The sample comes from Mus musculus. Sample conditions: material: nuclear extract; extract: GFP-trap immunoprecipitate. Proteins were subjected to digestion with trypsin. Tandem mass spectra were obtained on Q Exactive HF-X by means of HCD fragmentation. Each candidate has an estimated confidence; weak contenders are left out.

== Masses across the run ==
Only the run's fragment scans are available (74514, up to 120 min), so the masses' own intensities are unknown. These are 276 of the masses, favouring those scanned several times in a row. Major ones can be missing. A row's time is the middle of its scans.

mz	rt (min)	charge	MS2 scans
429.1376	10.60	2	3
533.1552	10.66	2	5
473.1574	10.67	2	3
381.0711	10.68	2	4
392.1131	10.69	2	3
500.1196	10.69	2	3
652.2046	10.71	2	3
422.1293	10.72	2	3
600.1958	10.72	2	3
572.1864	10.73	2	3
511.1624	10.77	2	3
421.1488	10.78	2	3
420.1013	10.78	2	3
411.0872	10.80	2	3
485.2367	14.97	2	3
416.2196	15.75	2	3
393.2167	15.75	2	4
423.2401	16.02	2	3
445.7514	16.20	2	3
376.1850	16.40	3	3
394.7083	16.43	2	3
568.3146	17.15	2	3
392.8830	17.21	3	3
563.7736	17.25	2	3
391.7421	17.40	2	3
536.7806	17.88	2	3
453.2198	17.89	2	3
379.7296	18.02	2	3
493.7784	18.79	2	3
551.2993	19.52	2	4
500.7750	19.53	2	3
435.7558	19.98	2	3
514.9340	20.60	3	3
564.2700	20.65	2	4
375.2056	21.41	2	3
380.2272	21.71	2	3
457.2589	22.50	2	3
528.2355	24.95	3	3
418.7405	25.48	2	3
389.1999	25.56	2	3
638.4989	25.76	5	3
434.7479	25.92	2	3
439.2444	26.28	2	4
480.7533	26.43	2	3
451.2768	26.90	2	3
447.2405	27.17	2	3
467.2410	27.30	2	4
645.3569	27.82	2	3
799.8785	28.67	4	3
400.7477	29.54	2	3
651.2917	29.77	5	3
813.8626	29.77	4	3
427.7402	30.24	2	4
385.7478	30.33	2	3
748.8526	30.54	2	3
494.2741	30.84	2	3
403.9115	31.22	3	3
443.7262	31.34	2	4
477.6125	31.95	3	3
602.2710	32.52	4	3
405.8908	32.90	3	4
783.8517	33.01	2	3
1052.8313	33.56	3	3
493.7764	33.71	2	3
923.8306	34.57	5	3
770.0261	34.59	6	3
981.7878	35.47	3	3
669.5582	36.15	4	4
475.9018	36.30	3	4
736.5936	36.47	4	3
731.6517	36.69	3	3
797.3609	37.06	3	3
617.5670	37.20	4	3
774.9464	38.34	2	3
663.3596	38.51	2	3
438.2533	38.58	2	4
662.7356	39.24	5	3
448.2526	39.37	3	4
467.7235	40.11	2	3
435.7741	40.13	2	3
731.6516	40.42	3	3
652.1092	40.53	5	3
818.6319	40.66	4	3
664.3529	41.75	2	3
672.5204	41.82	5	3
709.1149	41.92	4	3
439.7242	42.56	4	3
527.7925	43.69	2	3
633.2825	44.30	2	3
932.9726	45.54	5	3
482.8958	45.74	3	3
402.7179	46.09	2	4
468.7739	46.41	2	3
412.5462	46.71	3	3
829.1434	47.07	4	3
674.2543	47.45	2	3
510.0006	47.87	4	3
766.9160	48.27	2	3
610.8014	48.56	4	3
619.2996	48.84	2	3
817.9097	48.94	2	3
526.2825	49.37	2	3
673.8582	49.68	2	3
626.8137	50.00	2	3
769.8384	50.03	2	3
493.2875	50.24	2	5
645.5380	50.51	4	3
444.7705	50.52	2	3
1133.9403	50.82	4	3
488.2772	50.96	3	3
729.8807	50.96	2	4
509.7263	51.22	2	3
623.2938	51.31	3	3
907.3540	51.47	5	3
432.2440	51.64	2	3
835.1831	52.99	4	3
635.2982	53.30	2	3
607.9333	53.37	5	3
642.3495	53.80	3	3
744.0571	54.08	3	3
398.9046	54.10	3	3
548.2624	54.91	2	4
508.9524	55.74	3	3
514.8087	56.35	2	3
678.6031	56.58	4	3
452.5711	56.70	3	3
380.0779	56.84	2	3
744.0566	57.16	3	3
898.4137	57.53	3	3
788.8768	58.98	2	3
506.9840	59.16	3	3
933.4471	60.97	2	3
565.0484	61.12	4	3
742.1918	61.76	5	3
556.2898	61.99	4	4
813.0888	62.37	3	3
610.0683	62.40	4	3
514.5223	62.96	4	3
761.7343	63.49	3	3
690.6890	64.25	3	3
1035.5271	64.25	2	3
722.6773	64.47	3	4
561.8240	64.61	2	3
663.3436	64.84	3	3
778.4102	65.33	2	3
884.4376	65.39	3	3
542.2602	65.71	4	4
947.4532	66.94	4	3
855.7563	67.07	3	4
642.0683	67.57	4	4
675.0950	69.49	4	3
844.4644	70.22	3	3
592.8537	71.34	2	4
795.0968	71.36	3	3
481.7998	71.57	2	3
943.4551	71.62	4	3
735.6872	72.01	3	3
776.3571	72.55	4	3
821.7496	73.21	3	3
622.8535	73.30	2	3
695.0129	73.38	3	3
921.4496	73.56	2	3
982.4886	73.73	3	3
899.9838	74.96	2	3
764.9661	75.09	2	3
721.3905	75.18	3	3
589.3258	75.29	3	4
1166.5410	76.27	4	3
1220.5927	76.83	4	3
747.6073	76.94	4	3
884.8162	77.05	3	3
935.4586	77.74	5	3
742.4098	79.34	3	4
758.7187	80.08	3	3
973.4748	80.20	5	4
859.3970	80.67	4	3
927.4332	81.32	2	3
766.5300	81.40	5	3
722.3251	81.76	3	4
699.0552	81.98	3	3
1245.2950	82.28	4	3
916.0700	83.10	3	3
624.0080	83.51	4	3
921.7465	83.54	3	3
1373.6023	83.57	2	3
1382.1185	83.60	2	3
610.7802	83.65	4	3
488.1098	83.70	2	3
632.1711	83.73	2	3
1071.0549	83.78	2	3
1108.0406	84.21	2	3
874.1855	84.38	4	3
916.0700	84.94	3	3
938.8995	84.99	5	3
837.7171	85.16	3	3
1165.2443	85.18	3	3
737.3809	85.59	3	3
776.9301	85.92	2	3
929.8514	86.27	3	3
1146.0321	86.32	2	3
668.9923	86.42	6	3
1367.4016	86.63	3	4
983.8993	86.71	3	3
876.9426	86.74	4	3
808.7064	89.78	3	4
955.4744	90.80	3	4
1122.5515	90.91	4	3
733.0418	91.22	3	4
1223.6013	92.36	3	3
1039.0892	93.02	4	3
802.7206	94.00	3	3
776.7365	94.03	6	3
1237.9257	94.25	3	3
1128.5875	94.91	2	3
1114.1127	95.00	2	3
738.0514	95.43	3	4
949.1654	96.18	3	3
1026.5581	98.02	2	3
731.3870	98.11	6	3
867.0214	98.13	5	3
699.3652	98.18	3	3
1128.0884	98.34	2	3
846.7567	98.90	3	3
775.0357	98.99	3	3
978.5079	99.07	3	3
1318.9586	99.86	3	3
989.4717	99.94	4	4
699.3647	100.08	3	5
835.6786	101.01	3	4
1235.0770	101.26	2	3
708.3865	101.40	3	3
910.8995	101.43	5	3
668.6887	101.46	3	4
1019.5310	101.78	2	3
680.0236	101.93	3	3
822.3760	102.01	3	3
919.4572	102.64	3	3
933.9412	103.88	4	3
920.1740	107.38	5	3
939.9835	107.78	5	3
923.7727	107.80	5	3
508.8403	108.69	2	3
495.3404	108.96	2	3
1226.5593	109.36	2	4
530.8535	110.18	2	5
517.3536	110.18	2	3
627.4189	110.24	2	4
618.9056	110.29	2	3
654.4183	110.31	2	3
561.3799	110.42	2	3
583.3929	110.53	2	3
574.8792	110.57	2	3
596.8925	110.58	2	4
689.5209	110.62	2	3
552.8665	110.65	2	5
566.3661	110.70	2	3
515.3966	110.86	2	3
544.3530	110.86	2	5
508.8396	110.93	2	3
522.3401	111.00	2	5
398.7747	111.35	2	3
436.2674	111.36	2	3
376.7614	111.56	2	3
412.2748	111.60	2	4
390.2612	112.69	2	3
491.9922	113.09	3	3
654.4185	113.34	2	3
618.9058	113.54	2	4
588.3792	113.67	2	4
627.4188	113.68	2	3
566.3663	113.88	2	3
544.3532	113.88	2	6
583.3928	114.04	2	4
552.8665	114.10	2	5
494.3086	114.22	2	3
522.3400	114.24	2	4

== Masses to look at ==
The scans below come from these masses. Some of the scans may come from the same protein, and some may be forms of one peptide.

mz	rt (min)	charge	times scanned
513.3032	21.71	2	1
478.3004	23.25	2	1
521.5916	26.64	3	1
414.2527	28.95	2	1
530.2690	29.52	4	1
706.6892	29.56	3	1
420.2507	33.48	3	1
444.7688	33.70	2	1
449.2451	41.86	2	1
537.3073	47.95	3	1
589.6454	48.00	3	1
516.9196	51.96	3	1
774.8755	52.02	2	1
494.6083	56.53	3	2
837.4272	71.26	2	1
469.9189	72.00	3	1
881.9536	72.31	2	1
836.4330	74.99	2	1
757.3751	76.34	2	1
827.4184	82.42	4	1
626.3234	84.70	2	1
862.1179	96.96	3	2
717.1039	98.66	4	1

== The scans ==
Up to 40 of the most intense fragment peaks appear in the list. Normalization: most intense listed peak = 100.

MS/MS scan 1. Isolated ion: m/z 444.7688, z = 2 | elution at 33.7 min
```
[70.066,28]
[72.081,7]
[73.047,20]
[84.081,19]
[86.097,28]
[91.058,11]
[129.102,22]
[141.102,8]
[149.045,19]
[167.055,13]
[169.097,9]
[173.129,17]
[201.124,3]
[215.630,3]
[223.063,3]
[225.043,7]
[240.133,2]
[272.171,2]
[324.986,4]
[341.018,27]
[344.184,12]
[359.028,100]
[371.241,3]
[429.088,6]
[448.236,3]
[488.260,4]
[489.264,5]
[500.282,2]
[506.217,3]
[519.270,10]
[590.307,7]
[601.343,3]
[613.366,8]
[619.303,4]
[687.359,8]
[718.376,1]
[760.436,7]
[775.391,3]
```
Likeliest peptide: KFLEVPR (prob. 0.99)
Protein: Serine-protein kinase ATM (Atm, Q62388)
Labelled peaks: 86.097 (immonium L/I); 70.066 (immonium P); 84.081 (immonium K-NH3); 613.366 (y5); 760.436 (y6); 72.081 (immonium V); 371.241 (y3); 272.171 (y2); 500.282 (y4)

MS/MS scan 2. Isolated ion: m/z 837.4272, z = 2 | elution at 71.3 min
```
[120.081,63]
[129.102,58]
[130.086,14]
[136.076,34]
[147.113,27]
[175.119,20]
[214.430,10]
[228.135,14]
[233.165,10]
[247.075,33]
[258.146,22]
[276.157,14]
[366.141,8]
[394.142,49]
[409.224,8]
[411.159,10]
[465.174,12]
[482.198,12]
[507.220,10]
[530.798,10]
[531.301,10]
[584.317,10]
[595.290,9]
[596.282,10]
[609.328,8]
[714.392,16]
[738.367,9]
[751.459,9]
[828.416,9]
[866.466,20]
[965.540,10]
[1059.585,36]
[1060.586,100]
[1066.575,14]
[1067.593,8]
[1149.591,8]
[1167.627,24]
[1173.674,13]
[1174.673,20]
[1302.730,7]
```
Likeliest peptide: MDFLTTVKEYAVEK (prob. 0.99)
Protein: Serine-protein kinase ATM (Atm, Q62388)
Labelled peaks: 120.081 (immonium F); 129.102 (y1-H2O); 394.142 (b3); 136.076 (immonium Y); 247.075 (b2); 147.113 (y1); 1167.627 (y10); 258.146 (y2-H2O); 866.466 (y7); 714.392 (y12²⁺); 130.086 (y1-NH3); 1066.575 (y9); 276.157 (y2); 507.220 (b4); 965.540 (y8); 584.317 (y10²⁺); 828.416 (p-H2O²⁺); 738.367 (y6); 609.328 (y5); 366.141 (a3)

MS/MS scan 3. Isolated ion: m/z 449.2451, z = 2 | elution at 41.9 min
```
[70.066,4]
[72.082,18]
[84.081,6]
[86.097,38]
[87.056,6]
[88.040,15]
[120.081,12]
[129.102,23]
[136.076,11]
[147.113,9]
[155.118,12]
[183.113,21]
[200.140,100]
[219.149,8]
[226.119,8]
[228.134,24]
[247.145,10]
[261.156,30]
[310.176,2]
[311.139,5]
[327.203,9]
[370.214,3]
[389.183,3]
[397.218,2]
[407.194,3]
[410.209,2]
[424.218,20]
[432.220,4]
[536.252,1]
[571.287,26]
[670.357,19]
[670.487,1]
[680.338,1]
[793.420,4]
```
Likeliest peptide: NLVFYNK (prob. 0.99)
Protein: Zinc finger protein 532 (Znf532, Q6NXK2)
Labelled peaks: 200.140 (a2); 86.097 (immonium L/I); 261.156 (y2); 571.287 (y4); 228.134 (b2); 129.102 (y1-H2O); 424.218 (y3); 670.357 (y5); 72.082 (immonium V); 120.081 (immonium F); 136.076 (immonium Y); 247.145 (internal VF); 147.113 (y1); 327.203 (b3); 219.149 (internal VF-CO); 84.081 (immonium K-NH3); 87.056 (a1); 311.139 (internal FY); 407.194 (y3-NH3); 310.176 (b3-NH3); 410.209 (internal VFY)

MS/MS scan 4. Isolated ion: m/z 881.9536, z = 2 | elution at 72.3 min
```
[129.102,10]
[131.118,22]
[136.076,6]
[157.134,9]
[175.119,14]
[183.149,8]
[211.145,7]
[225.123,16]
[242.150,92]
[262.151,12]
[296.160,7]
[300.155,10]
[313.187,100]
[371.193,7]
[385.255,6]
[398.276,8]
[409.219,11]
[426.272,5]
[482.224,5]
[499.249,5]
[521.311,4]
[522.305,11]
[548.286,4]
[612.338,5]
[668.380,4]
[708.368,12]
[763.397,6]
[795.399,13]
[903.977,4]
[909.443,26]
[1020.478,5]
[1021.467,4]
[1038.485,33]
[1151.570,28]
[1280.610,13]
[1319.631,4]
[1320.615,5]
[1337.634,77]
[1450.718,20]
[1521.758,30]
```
Likeliest peptide: LQAIGELENSGELFSR (prob. 0.99)
Protein: Serine-protein kinase ATM (Atm, Q62388)
Labelled peaks: 313.187 (b3); 242.150 (b2); 1337.634 (y12); 1038.485 (y9); 1521.758 (y14); 1151.570 (y10); 909.443 (y8); 1450.718 (y13); 225.123 (b2-NH3); 175.119 (y1); 795.399 (y7); 1280.610 (y11); 708.368 (y6); 262.151 (y2); 409.219 (y3); 522.305 (y4); 300.155 (internal IGE); 398.276 (a4); 371.193 (internal AIGE); 296.160 (b3-NH3); 1320.615 (y12-NH3); 1020.478 (y9-H2O); 426.272 (b4); 612.338 (b6); 1319.631 (y12-H2O); 1021.467 (y9-NH3)

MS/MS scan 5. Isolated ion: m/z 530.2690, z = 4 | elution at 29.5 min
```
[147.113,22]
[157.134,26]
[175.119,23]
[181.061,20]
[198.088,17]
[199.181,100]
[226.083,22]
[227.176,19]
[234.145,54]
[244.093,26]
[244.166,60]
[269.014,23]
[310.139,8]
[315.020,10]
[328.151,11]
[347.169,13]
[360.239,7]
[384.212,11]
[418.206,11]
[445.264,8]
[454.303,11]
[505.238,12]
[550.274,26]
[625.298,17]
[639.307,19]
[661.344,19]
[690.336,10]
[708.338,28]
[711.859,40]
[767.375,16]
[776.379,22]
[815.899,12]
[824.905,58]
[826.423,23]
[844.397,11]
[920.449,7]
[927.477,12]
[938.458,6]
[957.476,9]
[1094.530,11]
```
Likeliest peptide: LIQDPETVQHLDRHSDSK (prob. 0.99)
Protein: Serine-protein kinase ATM (Atm, Q62388)
Labelled peaks: 199.181 (a2); 824.905 (y14²⁺); 234.145 (y2); 711.859 (y12²⁺); 550.274 (y14³⁺); 244.093 (internal QD); 147.113 (y1); 776.379 (y13²⁺); 227.176 (b2); 767.375 (y13-H2O²⁺); 815.899 (y14-H2O²⁺); 1094.530 (y9); 844.397 (y7); 328.151 (internal PET); 957.476 (y8); 310.139 (internal PET-H2O)

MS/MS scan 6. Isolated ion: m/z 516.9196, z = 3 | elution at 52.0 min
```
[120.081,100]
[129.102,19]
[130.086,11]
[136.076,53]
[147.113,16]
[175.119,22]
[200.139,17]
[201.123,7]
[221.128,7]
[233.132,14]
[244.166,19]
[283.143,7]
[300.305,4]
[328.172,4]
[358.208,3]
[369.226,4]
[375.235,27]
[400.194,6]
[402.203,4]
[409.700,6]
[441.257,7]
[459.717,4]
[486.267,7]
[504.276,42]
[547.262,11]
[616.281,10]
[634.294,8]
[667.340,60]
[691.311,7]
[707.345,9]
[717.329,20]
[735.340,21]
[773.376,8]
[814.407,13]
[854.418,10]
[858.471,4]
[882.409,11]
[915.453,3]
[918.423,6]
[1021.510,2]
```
Likeliest peptide: NREFSTFYESLR (prob. 0.99)
Protein: Serine-protein kinase ATM (Atm, Q62388)
Labelled peaks: 120.081 (immonium F); 667.340 (y5); 136.076 (immonium Y); 504.276 (y4); 375.235 (y3); 175.119 (y1); 735.340 (b6); 717.329 (b6-H2O); 814.407 (y6); 547.262 (b4); 882.409 (b7); 854.418 (a7); 616.281 (b5-H2O); 707.345 (a6); 634.294 (b5); 201.123 (internal SL); 486.267 (y4-H2O); 400.194 (b3); 358.208 (y3-NH3); 915.453 (y7)

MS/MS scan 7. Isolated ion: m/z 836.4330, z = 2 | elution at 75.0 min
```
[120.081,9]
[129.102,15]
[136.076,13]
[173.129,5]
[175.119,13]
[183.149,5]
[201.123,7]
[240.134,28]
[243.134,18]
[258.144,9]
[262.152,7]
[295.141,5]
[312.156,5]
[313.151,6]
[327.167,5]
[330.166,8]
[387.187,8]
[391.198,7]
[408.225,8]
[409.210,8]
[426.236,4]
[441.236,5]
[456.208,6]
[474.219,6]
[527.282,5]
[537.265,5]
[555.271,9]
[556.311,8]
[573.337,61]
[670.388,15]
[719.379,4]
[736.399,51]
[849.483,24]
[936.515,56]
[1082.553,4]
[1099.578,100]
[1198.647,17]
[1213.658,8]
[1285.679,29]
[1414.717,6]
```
Likeliest peptide: GSLESVYSLYPTLSR (prob. 0.99)
Protein: Serine-protein kinase ATM (Atm, Q62388)
Labelled peaks: 1099.578 (y9); 573.337 (y5); 936.515 (y8); 736.399 (y6); 1285.679 (y11); 240.134 (b3-H2O); 849.483 (y7); 243.134 (internal LE); 1198.647 (y10); 136.076 (immonium Y); 175.119 (y1); 258.144 (b3); 387.187 (b4); 556.311 (y5-NH3); 330.166 (internal SLE); 262.152 (y2); 201.123 (internal SL); 1414.717 (y12); 474.219 (b5); 456.208 (b5-H2O); 312.156 (internal SLE-H2O); 173.129 (internal SL-CO); 719.379 (y6-NH3); 1082.553 (y9-NH3)

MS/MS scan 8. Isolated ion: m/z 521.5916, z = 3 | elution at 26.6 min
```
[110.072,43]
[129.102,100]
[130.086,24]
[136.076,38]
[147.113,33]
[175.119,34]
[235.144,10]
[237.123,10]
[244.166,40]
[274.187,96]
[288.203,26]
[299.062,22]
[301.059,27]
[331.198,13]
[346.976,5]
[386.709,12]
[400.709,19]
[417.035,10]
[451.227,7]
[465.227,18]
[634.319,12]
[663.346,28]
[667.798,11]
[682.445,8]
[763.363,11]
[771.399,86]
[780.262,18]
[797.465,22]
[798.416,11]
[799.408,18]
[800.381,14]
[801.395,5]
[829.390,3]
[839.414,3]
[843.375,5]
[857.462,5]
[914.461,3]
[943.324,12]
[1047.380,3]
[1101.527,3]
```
Likeliest peptide: IRTYEHEATWEK (prob. 0.90)
Protein: Serine-protein kinase ATM (Atm, Q62388)
Labelled peaks: 129.102 (y1-H2O); 110.072 (immonium H); 136.076 (immonium Y); 147.113 (y1); 663.346 (b5); 130.086 (y1-NH3); 400.709 (b6²⁺); 465.227 (b7²⁺); 634.319 (y5); 763.363 (y6); 1101.527 (b9)

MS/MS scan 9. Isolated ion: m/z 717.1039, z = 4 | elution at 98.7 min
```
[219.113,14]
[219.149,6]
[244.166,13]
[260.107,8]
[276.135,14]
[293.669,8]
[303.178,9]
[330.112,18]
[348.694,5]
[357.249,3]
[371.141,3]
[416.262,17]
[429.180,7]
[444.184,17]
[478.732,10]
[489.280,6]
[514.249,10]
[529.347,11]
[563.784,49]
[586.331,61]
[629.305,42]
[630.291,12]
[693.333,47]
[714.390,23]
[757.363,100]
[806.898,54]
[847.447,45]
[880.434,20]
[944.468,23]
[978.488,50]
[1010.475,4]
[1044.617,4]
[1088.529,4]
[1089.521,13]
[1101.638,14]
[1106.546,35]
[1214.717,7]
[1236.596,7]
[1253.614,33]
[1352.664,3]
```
Likeliest peptide: GRDDLRQDAVMQQVFQMCNTLLQR (prob. 0.99)
Protein: Serine-protein kinase ATM (Atm, Q62388)
Labelled peaks: 757.363 (b13²⁺); 806.898 (b14²⁺); 978.488 (y8); 563.784 (b10²⁺); 693.333 (b12²⁺); 847.447 (y7); 629.305 (b11²⁺); 1106.546 (y9); 1253.614 (y10); 944.468 (b16²⁺); 880.434 (b15²⁺); 444.184 (b4); 416.262 (y3); 276.135 (internal FQ); 1089.521 (y9-NH3); 529.347 (y4); 478.732 (b8²⁺); 514.249 (b9²⁺); 303.178 (y2); 260.107 (internal MQ); 1236.596 (y10-NH3); 1010.475 (b9-NH3); 1088.529 (y9-H2O)

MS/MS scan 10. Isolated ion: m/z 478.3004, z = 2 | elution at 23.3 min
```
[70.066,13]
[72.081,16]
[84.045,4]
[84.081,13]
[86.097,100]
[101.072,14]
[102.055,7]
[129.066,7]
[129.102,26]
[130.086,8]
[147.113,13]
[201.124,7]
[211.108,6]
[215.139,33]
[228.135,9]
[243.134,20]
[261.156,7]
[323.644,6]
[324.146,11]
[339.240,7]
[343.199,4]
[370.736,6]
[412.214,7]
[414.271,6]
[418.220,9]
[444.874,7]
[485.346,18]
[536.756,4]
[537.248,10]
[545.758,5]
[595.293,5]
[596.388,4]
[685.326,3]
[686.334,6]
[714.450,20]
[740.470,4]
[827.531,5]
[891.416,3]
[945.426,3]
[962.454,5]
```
Likeliest peptide: GAITQPLKK (prob. 0.99)
Protein: Zinc finger protein 532 (Znf532, Q6NXK2)
Labelled peaks: 86.097 (immonium L/I); 215.139 (internal IT); 129.102 (y1-H2O); 714.450 (y6); 485.346 (y4); 101.072 (a2); 84.081 (immonium K-NH3); 147.113 (y1); 70.066 (immonium P); 130.086 (y1-NH3); 129.066 (b2); 339.240 (internal PLK); 414.271 (y7²⁺); 827.531 (y7); 84.045 (immonium Q-NH3); 343.199 (b4)

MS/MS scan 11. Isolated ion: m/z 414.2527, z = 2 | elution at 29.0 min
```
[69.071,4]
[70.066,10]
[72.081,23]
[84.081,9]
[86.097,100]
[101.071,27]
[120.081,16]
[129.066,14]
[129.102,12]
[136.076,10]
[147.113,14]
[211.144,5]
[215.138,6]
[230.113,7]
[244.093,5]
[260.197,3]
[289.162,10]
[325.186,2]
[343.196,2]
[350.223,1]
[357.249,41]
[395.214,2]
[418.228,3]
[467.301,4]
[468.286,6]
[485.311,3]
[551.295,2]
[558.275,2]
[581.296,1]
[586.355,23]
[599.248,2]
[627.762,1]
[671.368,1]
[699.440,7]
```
Against scan 10, this peptide measures about 128.10 Da lighter. Shared peaks include scan 10's b2, b4 and y1. Shifted by that mass, divided by the ion's charge: scan 10's y4 to 357.249 (y3 here), y6 to 586.355 (y5 here), y7 to 699.440 (y6 here), y7²⁺ to 350.223 (y6²⁺ here).
Likeliest peptide: GAITQPLK (prob. 0.99)
Protein: Zinc finger protein 532 (Znf532, Q6NXK2)
Labelled peaks: 86.097 (immonium L/I); 357.249 (y3); 101.071 (a2); 586.355 (y5); 147.113 (y1); 129.066 (b2); 129.102 (y1-H2O); 70.066 (immonium P); 84.081 (immonium K-NH3); 699.440 (y6); 230.113 (internal TQ); 468.286 (y4-NH3); 215.138 (internal IT); 211.144 (internal PL); 467.301 (y4-H2O); 260.197 (y2); 485.311 (y4); 325.186 (b4-H2O); 343.196 (b4); 350.223 (y6²⁺)

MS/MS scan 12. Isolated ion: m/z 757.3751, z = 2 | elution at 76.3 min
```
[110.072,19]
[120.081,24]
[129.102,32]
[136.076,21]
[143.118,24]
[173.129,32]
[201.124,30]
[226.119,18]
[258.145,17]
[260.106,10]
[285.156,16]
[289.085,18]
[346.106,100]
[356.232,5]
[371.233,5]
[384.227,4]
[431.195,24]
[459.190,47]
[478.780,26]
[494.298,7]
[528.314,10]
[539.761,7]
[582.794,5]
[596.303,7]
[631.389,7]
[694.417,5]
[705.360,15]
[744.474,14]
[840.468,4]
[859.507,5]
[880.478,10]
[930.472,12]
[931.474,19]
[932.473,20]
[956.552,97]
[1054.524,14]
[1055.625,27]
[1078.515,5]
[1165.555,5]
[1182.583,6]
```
Likeliest peptide: SLMQCAGESISLFK (prob. 0.90)
Protein: Serine-protein kinase ATM (Atm, Q62388)
Labelled peaks: 129.102 (y1-H2O); 173.129 (a2); 201.124 (b2); 120.081 (immonium F); 1054.524 (y10); 880.478 (y8); 494.298 (y4); 1182.583 (y11); 582.794 (y11-H2O²⁺); 694.417 (y6); 1165.555 (y11-NH3)

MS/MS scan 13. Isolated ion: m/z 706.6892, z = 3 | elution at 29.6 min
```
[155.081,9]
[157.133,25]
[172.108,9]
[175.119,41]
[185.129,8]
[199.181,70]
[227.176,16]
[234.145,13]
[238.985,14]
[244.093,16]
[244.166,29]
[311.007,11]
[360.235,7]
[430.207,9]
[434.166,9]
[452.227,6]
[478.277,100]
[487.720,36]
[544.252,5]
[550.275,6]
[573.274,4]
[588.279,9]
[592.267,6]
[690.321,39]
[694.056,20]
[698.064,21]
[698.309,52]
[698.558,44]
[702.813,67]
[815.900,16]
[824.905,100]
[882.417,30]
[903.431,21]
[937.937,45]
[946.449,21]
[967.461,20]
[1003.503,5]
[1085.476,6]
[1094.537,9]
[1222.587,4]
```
Same neutral mass as scan 5, in a different charge state and at about the same time. Recurring here: scan 5's b2, y2, y9 and y14²⁺.
Likeliest peptide: LIQDPETVQHLDRHSDSK (prob. 0.90)
Protein: Serine-protein kinase ATM (Atm, Q62388)
Labelled peaks: 824.905 (y14²⁺); 478.277 (internal VQHL); 199.181 (a2); 937.937 (y16-NH3²⁺); 882.417 (y15²⁺); 946.449 (y16²⁺); 815.900 (y14-H2O²⁺); 227.176 (b2); 234.145 (y2); 1094.537 (y9); 1222.587 (y10)

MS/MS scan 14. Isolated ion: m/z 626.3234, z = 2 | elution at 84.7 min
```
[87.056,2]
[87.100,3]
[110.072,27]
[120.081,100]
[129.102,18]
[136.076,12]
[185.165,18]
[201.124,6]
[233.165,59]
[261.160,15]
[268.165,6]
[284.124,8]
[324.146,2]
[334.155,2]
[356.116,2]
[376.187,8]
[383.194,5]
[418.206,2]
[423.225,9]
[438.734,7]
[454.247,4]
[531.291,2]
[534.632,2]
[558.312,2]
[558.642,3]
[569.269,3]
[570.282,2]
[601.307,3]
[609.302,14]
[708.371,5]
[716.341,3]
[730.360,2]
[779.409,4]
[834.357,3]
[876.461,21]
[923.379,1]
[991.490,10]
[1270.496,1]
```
Likeliest peptide: FLDPAVWFEK (prob. 0.99)
Protein: Serine-protein kinase ATM (Atm, Q62388)
Labelled peaks: 120.081 (immonium F); 233.165 (a2); 876.461 (y7); 129.102 (y1-H2O); 261.160 (b2); 609.302 (y4); 991.490 (y8); 423.225 (y3); 376.187 (b3); 284.124 (internal DPA); 438.734 (y7²⁺); 268.165 (internal PAV); 708.371 (y5); 383.194 (internal DPAV); 779.409 (y6); 454.247 (internal PAVW); 334.155 (internal WF); 730.360 (internal PAVWFE)

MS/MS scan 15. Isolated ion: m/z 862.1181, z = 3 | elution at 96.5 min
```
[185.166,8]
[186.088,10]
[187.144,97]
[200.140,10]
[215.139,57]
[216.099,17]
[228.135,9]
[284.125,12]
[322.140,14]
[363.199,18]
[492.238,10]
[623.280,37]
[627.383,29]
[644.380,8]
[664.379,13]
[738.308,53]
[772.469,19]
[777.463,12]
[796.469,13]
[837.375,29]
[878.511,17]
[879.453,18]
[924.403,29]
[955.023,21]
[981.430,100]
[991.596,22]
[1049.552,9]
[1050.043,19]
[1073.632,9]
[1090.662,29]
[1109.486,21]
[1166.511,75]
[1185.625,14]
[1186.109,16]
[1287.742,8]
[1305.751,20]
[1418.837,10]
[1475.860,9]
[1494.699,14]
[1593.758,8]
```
Likeliest peptide: TILSNVLHIVTNLGQGSVDMESTR (prob. 0.99)
Protein: Serine-protein kinase ATM (Atm, Q62388)
Labelled peaks: 981.430 (y9); 187.144 (a2); 1166.511 (y11); 215.139 (b2); 738.308 (y6); 623.280 (y5); 1090.662 (b10); 924.403 (y8); 837.375 (y7); 991.596 (b9); 1109.486 (y10); 1305.751 (b12); 363.199 (y3); 878.511 (b8); 216.099 (internal TN); 1494.699 (y14); 1418.837 (b13); 492.238 (y4); 200.140 (internal NL-CO); 186.088 (internal GQ); 228.135 (internal NL); 1475.860 (b14); 1073.632 (b10-NH3); 1593.758 (y15); 644.380 (b12-H2O²⁺); 1287.742 (b12-H2O)

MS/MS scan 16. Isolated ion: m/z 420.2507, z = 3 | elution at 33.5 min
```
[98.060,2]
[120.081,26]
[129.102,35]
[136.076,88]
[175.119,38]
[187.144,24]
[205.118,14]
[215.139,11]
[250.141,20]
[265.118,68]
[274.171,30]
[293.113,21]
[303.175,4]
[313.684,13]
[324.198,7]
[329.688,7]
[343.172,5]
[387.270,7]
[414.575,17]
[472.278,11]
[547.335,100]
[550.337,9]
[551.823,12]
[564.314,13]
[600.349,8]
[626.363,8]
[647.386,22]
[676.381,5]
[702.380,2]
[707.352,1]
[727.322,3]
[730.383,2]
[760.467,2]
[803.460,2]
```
Likeliest peptide: RGERIPYVLR (prob. 0.99)
Protein: Serine-protein kinase ATM (Atm, Q62388)
Labelled peaks: 136.076 (immonium Y); 175.119 (y1); 647.386 (y5); 250.141 (b4²⁺); 414.575 (p-NH3³⁺); 551.823 (y9²⁺); 550.337 (y4); 324.198 (y5²⁺); 387.270 (y3); 343.172 (b3); 760.467 (y6)

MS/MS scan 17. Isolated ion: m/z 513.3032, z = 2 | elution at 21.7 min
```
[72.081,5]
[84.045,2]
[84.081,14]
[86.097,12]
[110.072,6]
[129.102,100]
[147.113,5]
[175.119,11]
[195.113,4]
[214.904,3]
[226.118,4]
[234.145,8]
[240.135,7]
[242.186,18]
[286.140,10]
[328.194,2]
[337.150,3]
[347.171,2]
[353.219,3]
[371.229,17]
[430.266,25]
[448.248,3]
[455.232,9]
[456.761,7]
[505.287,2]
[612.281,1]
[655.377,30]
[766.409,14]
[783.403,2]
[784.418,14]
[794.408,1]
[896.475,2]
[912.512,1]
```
Likeliest peptide: LKEPQPVSK (prob. 0.99)
Protein: Zinc finger protein 532 (Znf532, Q6NXK2)
Labelled peaks: 129.102 (y1-H2O); 655.377 (y6); 430.266 (y4); 242.186 (b2); 371.229 (b3); 84.081 (immonium K-NH3); 784.418 (y7); 766.409 (y7-H2O); 86.097 (immonium L/I); 234.145 (y2); 456.761 (y8²⁺); 147.113 (y1); 72.081 (immonium V); 226.118 (internal PQ); 353.219 (b3-H2O); 448.248 (y8-NH3²⁺); 328.194 (y6²⁺); 84.045 (immonium E-H2O); 912.512 (y8)

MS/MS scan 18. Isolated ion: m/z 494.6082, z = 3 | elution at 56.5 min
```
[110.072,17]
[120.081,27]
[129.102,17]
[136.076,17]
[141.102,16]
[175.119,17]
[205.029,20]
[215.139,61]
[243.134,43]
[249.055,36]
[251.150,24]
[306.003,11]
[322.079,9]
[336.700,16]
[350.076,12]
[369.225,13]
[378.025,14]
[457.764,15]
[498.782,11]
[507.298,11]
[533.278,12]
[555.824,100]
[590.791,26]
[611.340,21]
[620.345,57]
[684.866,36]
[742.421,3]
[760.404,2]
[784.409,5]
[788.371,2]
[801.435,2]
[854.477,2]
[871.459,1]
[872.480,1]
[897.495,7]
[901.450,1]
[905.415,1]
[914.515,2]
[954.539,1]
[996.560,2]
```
Likeliest peptide: LEEPVLEFRPPR (prob. 0.99)
Protein: Zinc finger protein 532 (Znf532, Q6NXK2)
Labelled peaks: 555.824 (y9²⁺); 215.139 (a2); 620.345 (y10²⁺); 243.134 (b2); 684.866 (y11²⁺); 120.081 (immonium F); 611.340 (y10-H2O²⁺); 175.119 (y1); 336.700 (y5²⁺); 457.764 (y7²⁺); 369.225 (y3); 498.782 (y8-NH3²⁺); 507.298 (y8²⁺); 897.495 (y7-NH3); 784.409 (y6-NH3); 742.421 (internal PVLEFR); 914.515 (y7); 996.560 (y8-NH3); 801.435 (y6)

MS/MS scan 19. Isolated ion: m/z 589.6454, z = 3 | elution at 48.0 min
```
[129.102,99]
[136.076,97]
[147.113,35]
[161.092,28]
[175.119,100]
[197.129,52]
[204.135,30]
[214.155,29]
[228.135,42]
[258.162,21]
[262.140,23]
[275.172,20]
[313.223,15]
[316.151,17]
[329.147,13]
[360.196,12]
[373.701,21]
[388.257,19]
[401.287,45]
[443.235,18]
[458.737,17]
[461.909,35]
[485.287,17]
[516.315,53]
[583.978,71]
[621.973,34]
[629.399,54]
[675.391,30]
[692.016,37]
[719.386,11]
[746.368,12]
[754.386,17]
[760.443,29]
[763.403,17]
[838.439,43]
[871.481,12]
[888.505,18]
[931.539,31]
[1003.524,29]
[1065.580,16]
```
Likeliest peptide: QLEQHKDQMLDLLR (prob. 0.99)
Protein: Serine-protein kinase ATM (Atm, Q62388)
Labelled peaks: 175.119 (y1); 583.978 (p-NH3³⁺); 629.399 (y5); 516.315 (y4); 401.287 (y3); 1003.524 (y8); 214.155 (a2); 760.443 (y6); 373.701 (b6-H2O²⁺); 888.505 (y7); 754.386 (y12-H2O²⁺); 763.403 (y12²⁺); 871.481 (y7-NH3)

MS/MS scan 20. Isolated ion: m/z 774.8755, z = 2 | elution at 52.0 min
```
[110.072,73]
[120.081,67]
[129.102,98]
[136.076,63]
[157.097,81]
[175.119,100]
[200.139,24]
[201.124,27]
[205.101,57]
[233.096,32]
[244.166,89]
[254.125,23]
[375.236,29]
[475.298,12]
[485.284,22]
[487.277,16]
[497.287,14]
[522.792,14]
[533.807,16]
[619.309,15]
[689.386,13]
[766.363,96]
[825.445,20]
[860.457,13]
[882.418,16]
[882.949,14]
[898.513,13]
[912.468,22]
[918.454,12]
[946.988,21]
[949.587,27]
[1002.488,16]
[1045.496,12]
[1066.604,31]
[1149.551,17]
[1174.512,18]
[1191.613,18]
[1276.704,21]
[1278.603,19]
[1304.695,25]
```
The same neutral mass as scan 6, at another charge and at about the same time. Recurring here: scan 6's b7, y1 and y3.
Likeliest peptide: NREFSTFYESLR (prob. 0.99)
Protein: Serine-protein kinase ATM (Atm, Q62388)
Labelled peaks: 175.119 (y1); 766.363 (p-NH3²⁺); 120.081 (immonium F); 136.076 (immonium Y); 375.236 (y3); 254.125 (b2-NH3); 1278.603 (y10); 1174.512 (b9); 1149.551 (y9); 1002.488 (y8); 882.418 (b7)

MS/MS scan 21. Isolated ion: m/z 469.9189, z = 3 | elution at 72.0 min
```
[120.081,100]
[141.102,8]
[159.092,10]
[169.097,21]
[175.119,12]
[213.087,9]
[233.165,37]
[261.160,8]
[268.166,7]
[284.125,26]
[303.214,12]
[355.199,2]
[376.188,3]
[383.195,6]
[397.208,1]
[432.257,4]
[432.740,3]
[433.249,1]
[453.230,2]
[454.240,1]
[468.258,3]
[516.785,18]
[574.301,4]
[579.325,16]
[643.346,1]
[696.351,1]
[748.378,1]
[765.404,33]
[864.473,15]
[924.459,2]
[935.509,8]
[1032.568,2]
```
Relative to scan 14, the neutral mass is about 156.10 Da heavier. The peaks in common include scan 14's b2 and b3. Moved by the same mass: scan 14's y3 to 579.325 (y4 here), y4 to 765.404 (y5 here), y5 to 864.473 (y6 here), y6 to 935.509 (y7 here), y7 to 1032.568 (y8 here).
Likeliest peptide: FLDPAVWFEKR (prob. 0.99)
Protein: Serine-protein kinase ATM (Atm, Q62388)
Labelled peaks: 120.081 (immonium F); 233.165 (a2); 765.404 (y5); 284.125 (internal DPA); 169.097 (internal PA); 516.785 (y8²⁺); 579.325 (y4); 864.473 (y6); 175.119 (y1); 303.214 (y2); 159.092 (immonium W); 213.087 (internal DP); 141.102 (internal PA-CO); 935.509 (y7); 261.160 (b2); 268.166 (internal PAV); 383.195 (internal DPAV); 432.257 (y3); 574.301 (y9²⁺); 468.258 (y7²⁺); 376.188 (b3); 432.740 (y6²⁺); 1032.568 (y8); 397.208 (internal LDPA); 748.378 (y5-NH3); 643.346 (b6)

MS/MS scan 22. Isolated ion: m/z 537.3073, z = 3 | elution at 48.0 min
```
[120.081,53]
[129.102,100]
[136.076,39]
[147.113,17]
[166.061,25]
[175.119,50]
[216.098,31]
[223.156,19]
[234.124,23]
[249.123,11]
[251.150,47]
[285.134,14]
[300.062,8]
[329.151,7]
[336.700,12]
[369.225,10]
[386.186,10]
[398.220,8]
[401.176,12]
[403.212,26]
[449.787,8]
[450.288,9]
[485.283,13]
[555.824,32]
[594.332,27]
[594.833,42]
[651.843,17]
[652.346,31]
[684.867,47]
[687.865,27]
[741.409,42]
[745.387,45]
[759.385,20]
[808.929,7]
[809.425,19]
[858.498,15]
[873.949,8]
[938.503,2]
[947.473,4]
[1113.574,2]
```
Compared with scan 18, this peptide measures about 128.10 Da heavier. The peaks in common include scan 18's y1, y3, y5²⁺, y9²⁺ and y11²⁺.
Likeliest peptide: KLEEPVLEFRPPR (prob. 0.99)
Protein: Zinc finger protein 532 (Znf532, Q6NXK2)
Labelled peaks: 120.081 (immonium F); 175.119 (y1); 684.867 (y11²⁺); 741.409 (y12²⁺); 555.824 (y9²⁺); 336.700 (y5²⁺); 369.225 (y3)

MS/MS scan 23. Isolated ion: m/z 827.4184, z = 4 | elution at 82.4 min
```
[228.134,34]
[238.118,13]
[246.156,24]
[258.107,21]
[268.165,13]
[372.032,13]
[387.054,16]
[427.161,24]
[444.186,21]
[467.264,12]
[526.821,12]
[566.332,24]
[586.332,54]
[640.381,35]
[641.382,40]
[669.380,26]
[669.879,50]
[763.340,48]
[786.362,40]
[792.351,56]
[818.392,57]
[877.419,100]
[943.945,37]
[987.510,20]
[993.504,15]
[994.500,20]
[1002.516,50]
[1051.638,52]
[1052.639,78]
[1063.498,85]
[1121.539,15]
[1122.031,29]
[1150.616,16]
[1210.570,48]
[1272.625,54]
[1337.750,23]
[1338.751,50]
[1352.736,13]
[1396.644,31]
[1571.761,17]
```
Likeliest peptide: VQPGIAGAVISAPASTPMSPAMPLDEDPSKLCR (prob. 0.60)
Protein: Zinc finger protein 532 (Znf532, Q6NXK2), if the peptide is right
Labelled peaks: 1272.625 (y11); 943.945 (y17²⁺); 228.134 (b2); 1122.031 (y21²⁺); 566.332 (b6); 1571.761 (y14)

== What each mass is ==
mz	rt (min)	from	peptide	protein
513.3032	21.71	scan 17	LKEPQPVSK	Znf532
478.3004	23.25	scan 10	GAITQPLKK	Znf532
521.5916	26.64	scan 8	IRTYEHEATWEK	Atm
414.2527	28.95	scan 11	GAITQPLK	Znf532
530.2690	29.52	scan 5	LIQDPETVQHLDRHSDSK	Atm
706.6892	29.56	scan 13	LIQDPETVQHLDRHSDSK	Atm
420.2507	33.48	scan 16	RGERIPYVLR	Atm
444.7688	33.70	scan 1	KFLEVPR	Atm
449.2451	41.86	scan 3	NLVFYNK	Znf532
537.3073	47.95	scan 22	KLEEPVLEFRPPR	Znf532
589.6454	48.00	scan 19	QLEQHKDQMLDLLR	Atm
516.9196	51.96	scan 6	NREFSTFYESLR	Atm
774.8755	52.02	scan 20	NREFSTFYESLR	Atm
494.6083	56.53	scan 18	LEEPVLEFRPPR	Znf532
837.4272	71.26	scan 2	MDFLTTVKEYAVEK	Atm
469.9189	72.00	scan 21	FLDPAVWFEKR	Atm
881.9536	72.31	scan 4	LQAIGELENSGELFSR	Atm
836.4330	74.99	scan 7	GSLESVYSLYPTLSR	Atm
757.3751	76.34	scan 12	SLMQCAGESISLFK	Atm
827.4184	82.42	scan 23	VQPGIAGAVISAPASTPMSPAMPLDEDPSKLCR (uncertain)	Znf532, if the peptide is right
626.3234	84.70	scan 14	FLDPAVWFEK	Atm
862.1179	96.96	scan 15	TILSNVLHIVTNLGQGSVDMESTR	Atm
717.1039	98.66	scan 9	GRDDLRQDAVMQQVFQMCNTLLQR	Atm

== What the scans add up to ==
- Scans 1, 2, 4, 5, 6, 7, 8, 9, 12, 13, 14, 15, 16, 19, 20 and 21: 14 peptides of Serine-protein kinase ATM (Atm, Q62388). These scans cover residues 33-50, 447-456, 659-672, 750-763, 991-1014, 1626-1639, 1779-1785, 2039-2050, 2143-2154, 2170-2200, 2728-2751 and 2849-2859 of its 3066 residues.
- Scans 3, 10, 11, 17, 18 and 22: 6 peptides of Zinc finger protein 532 (Znf532, Q6NXK2). These scans cover residues 651-657, 879-900 and 963-971 of its 1036 residues. Scan 23 may belong here too.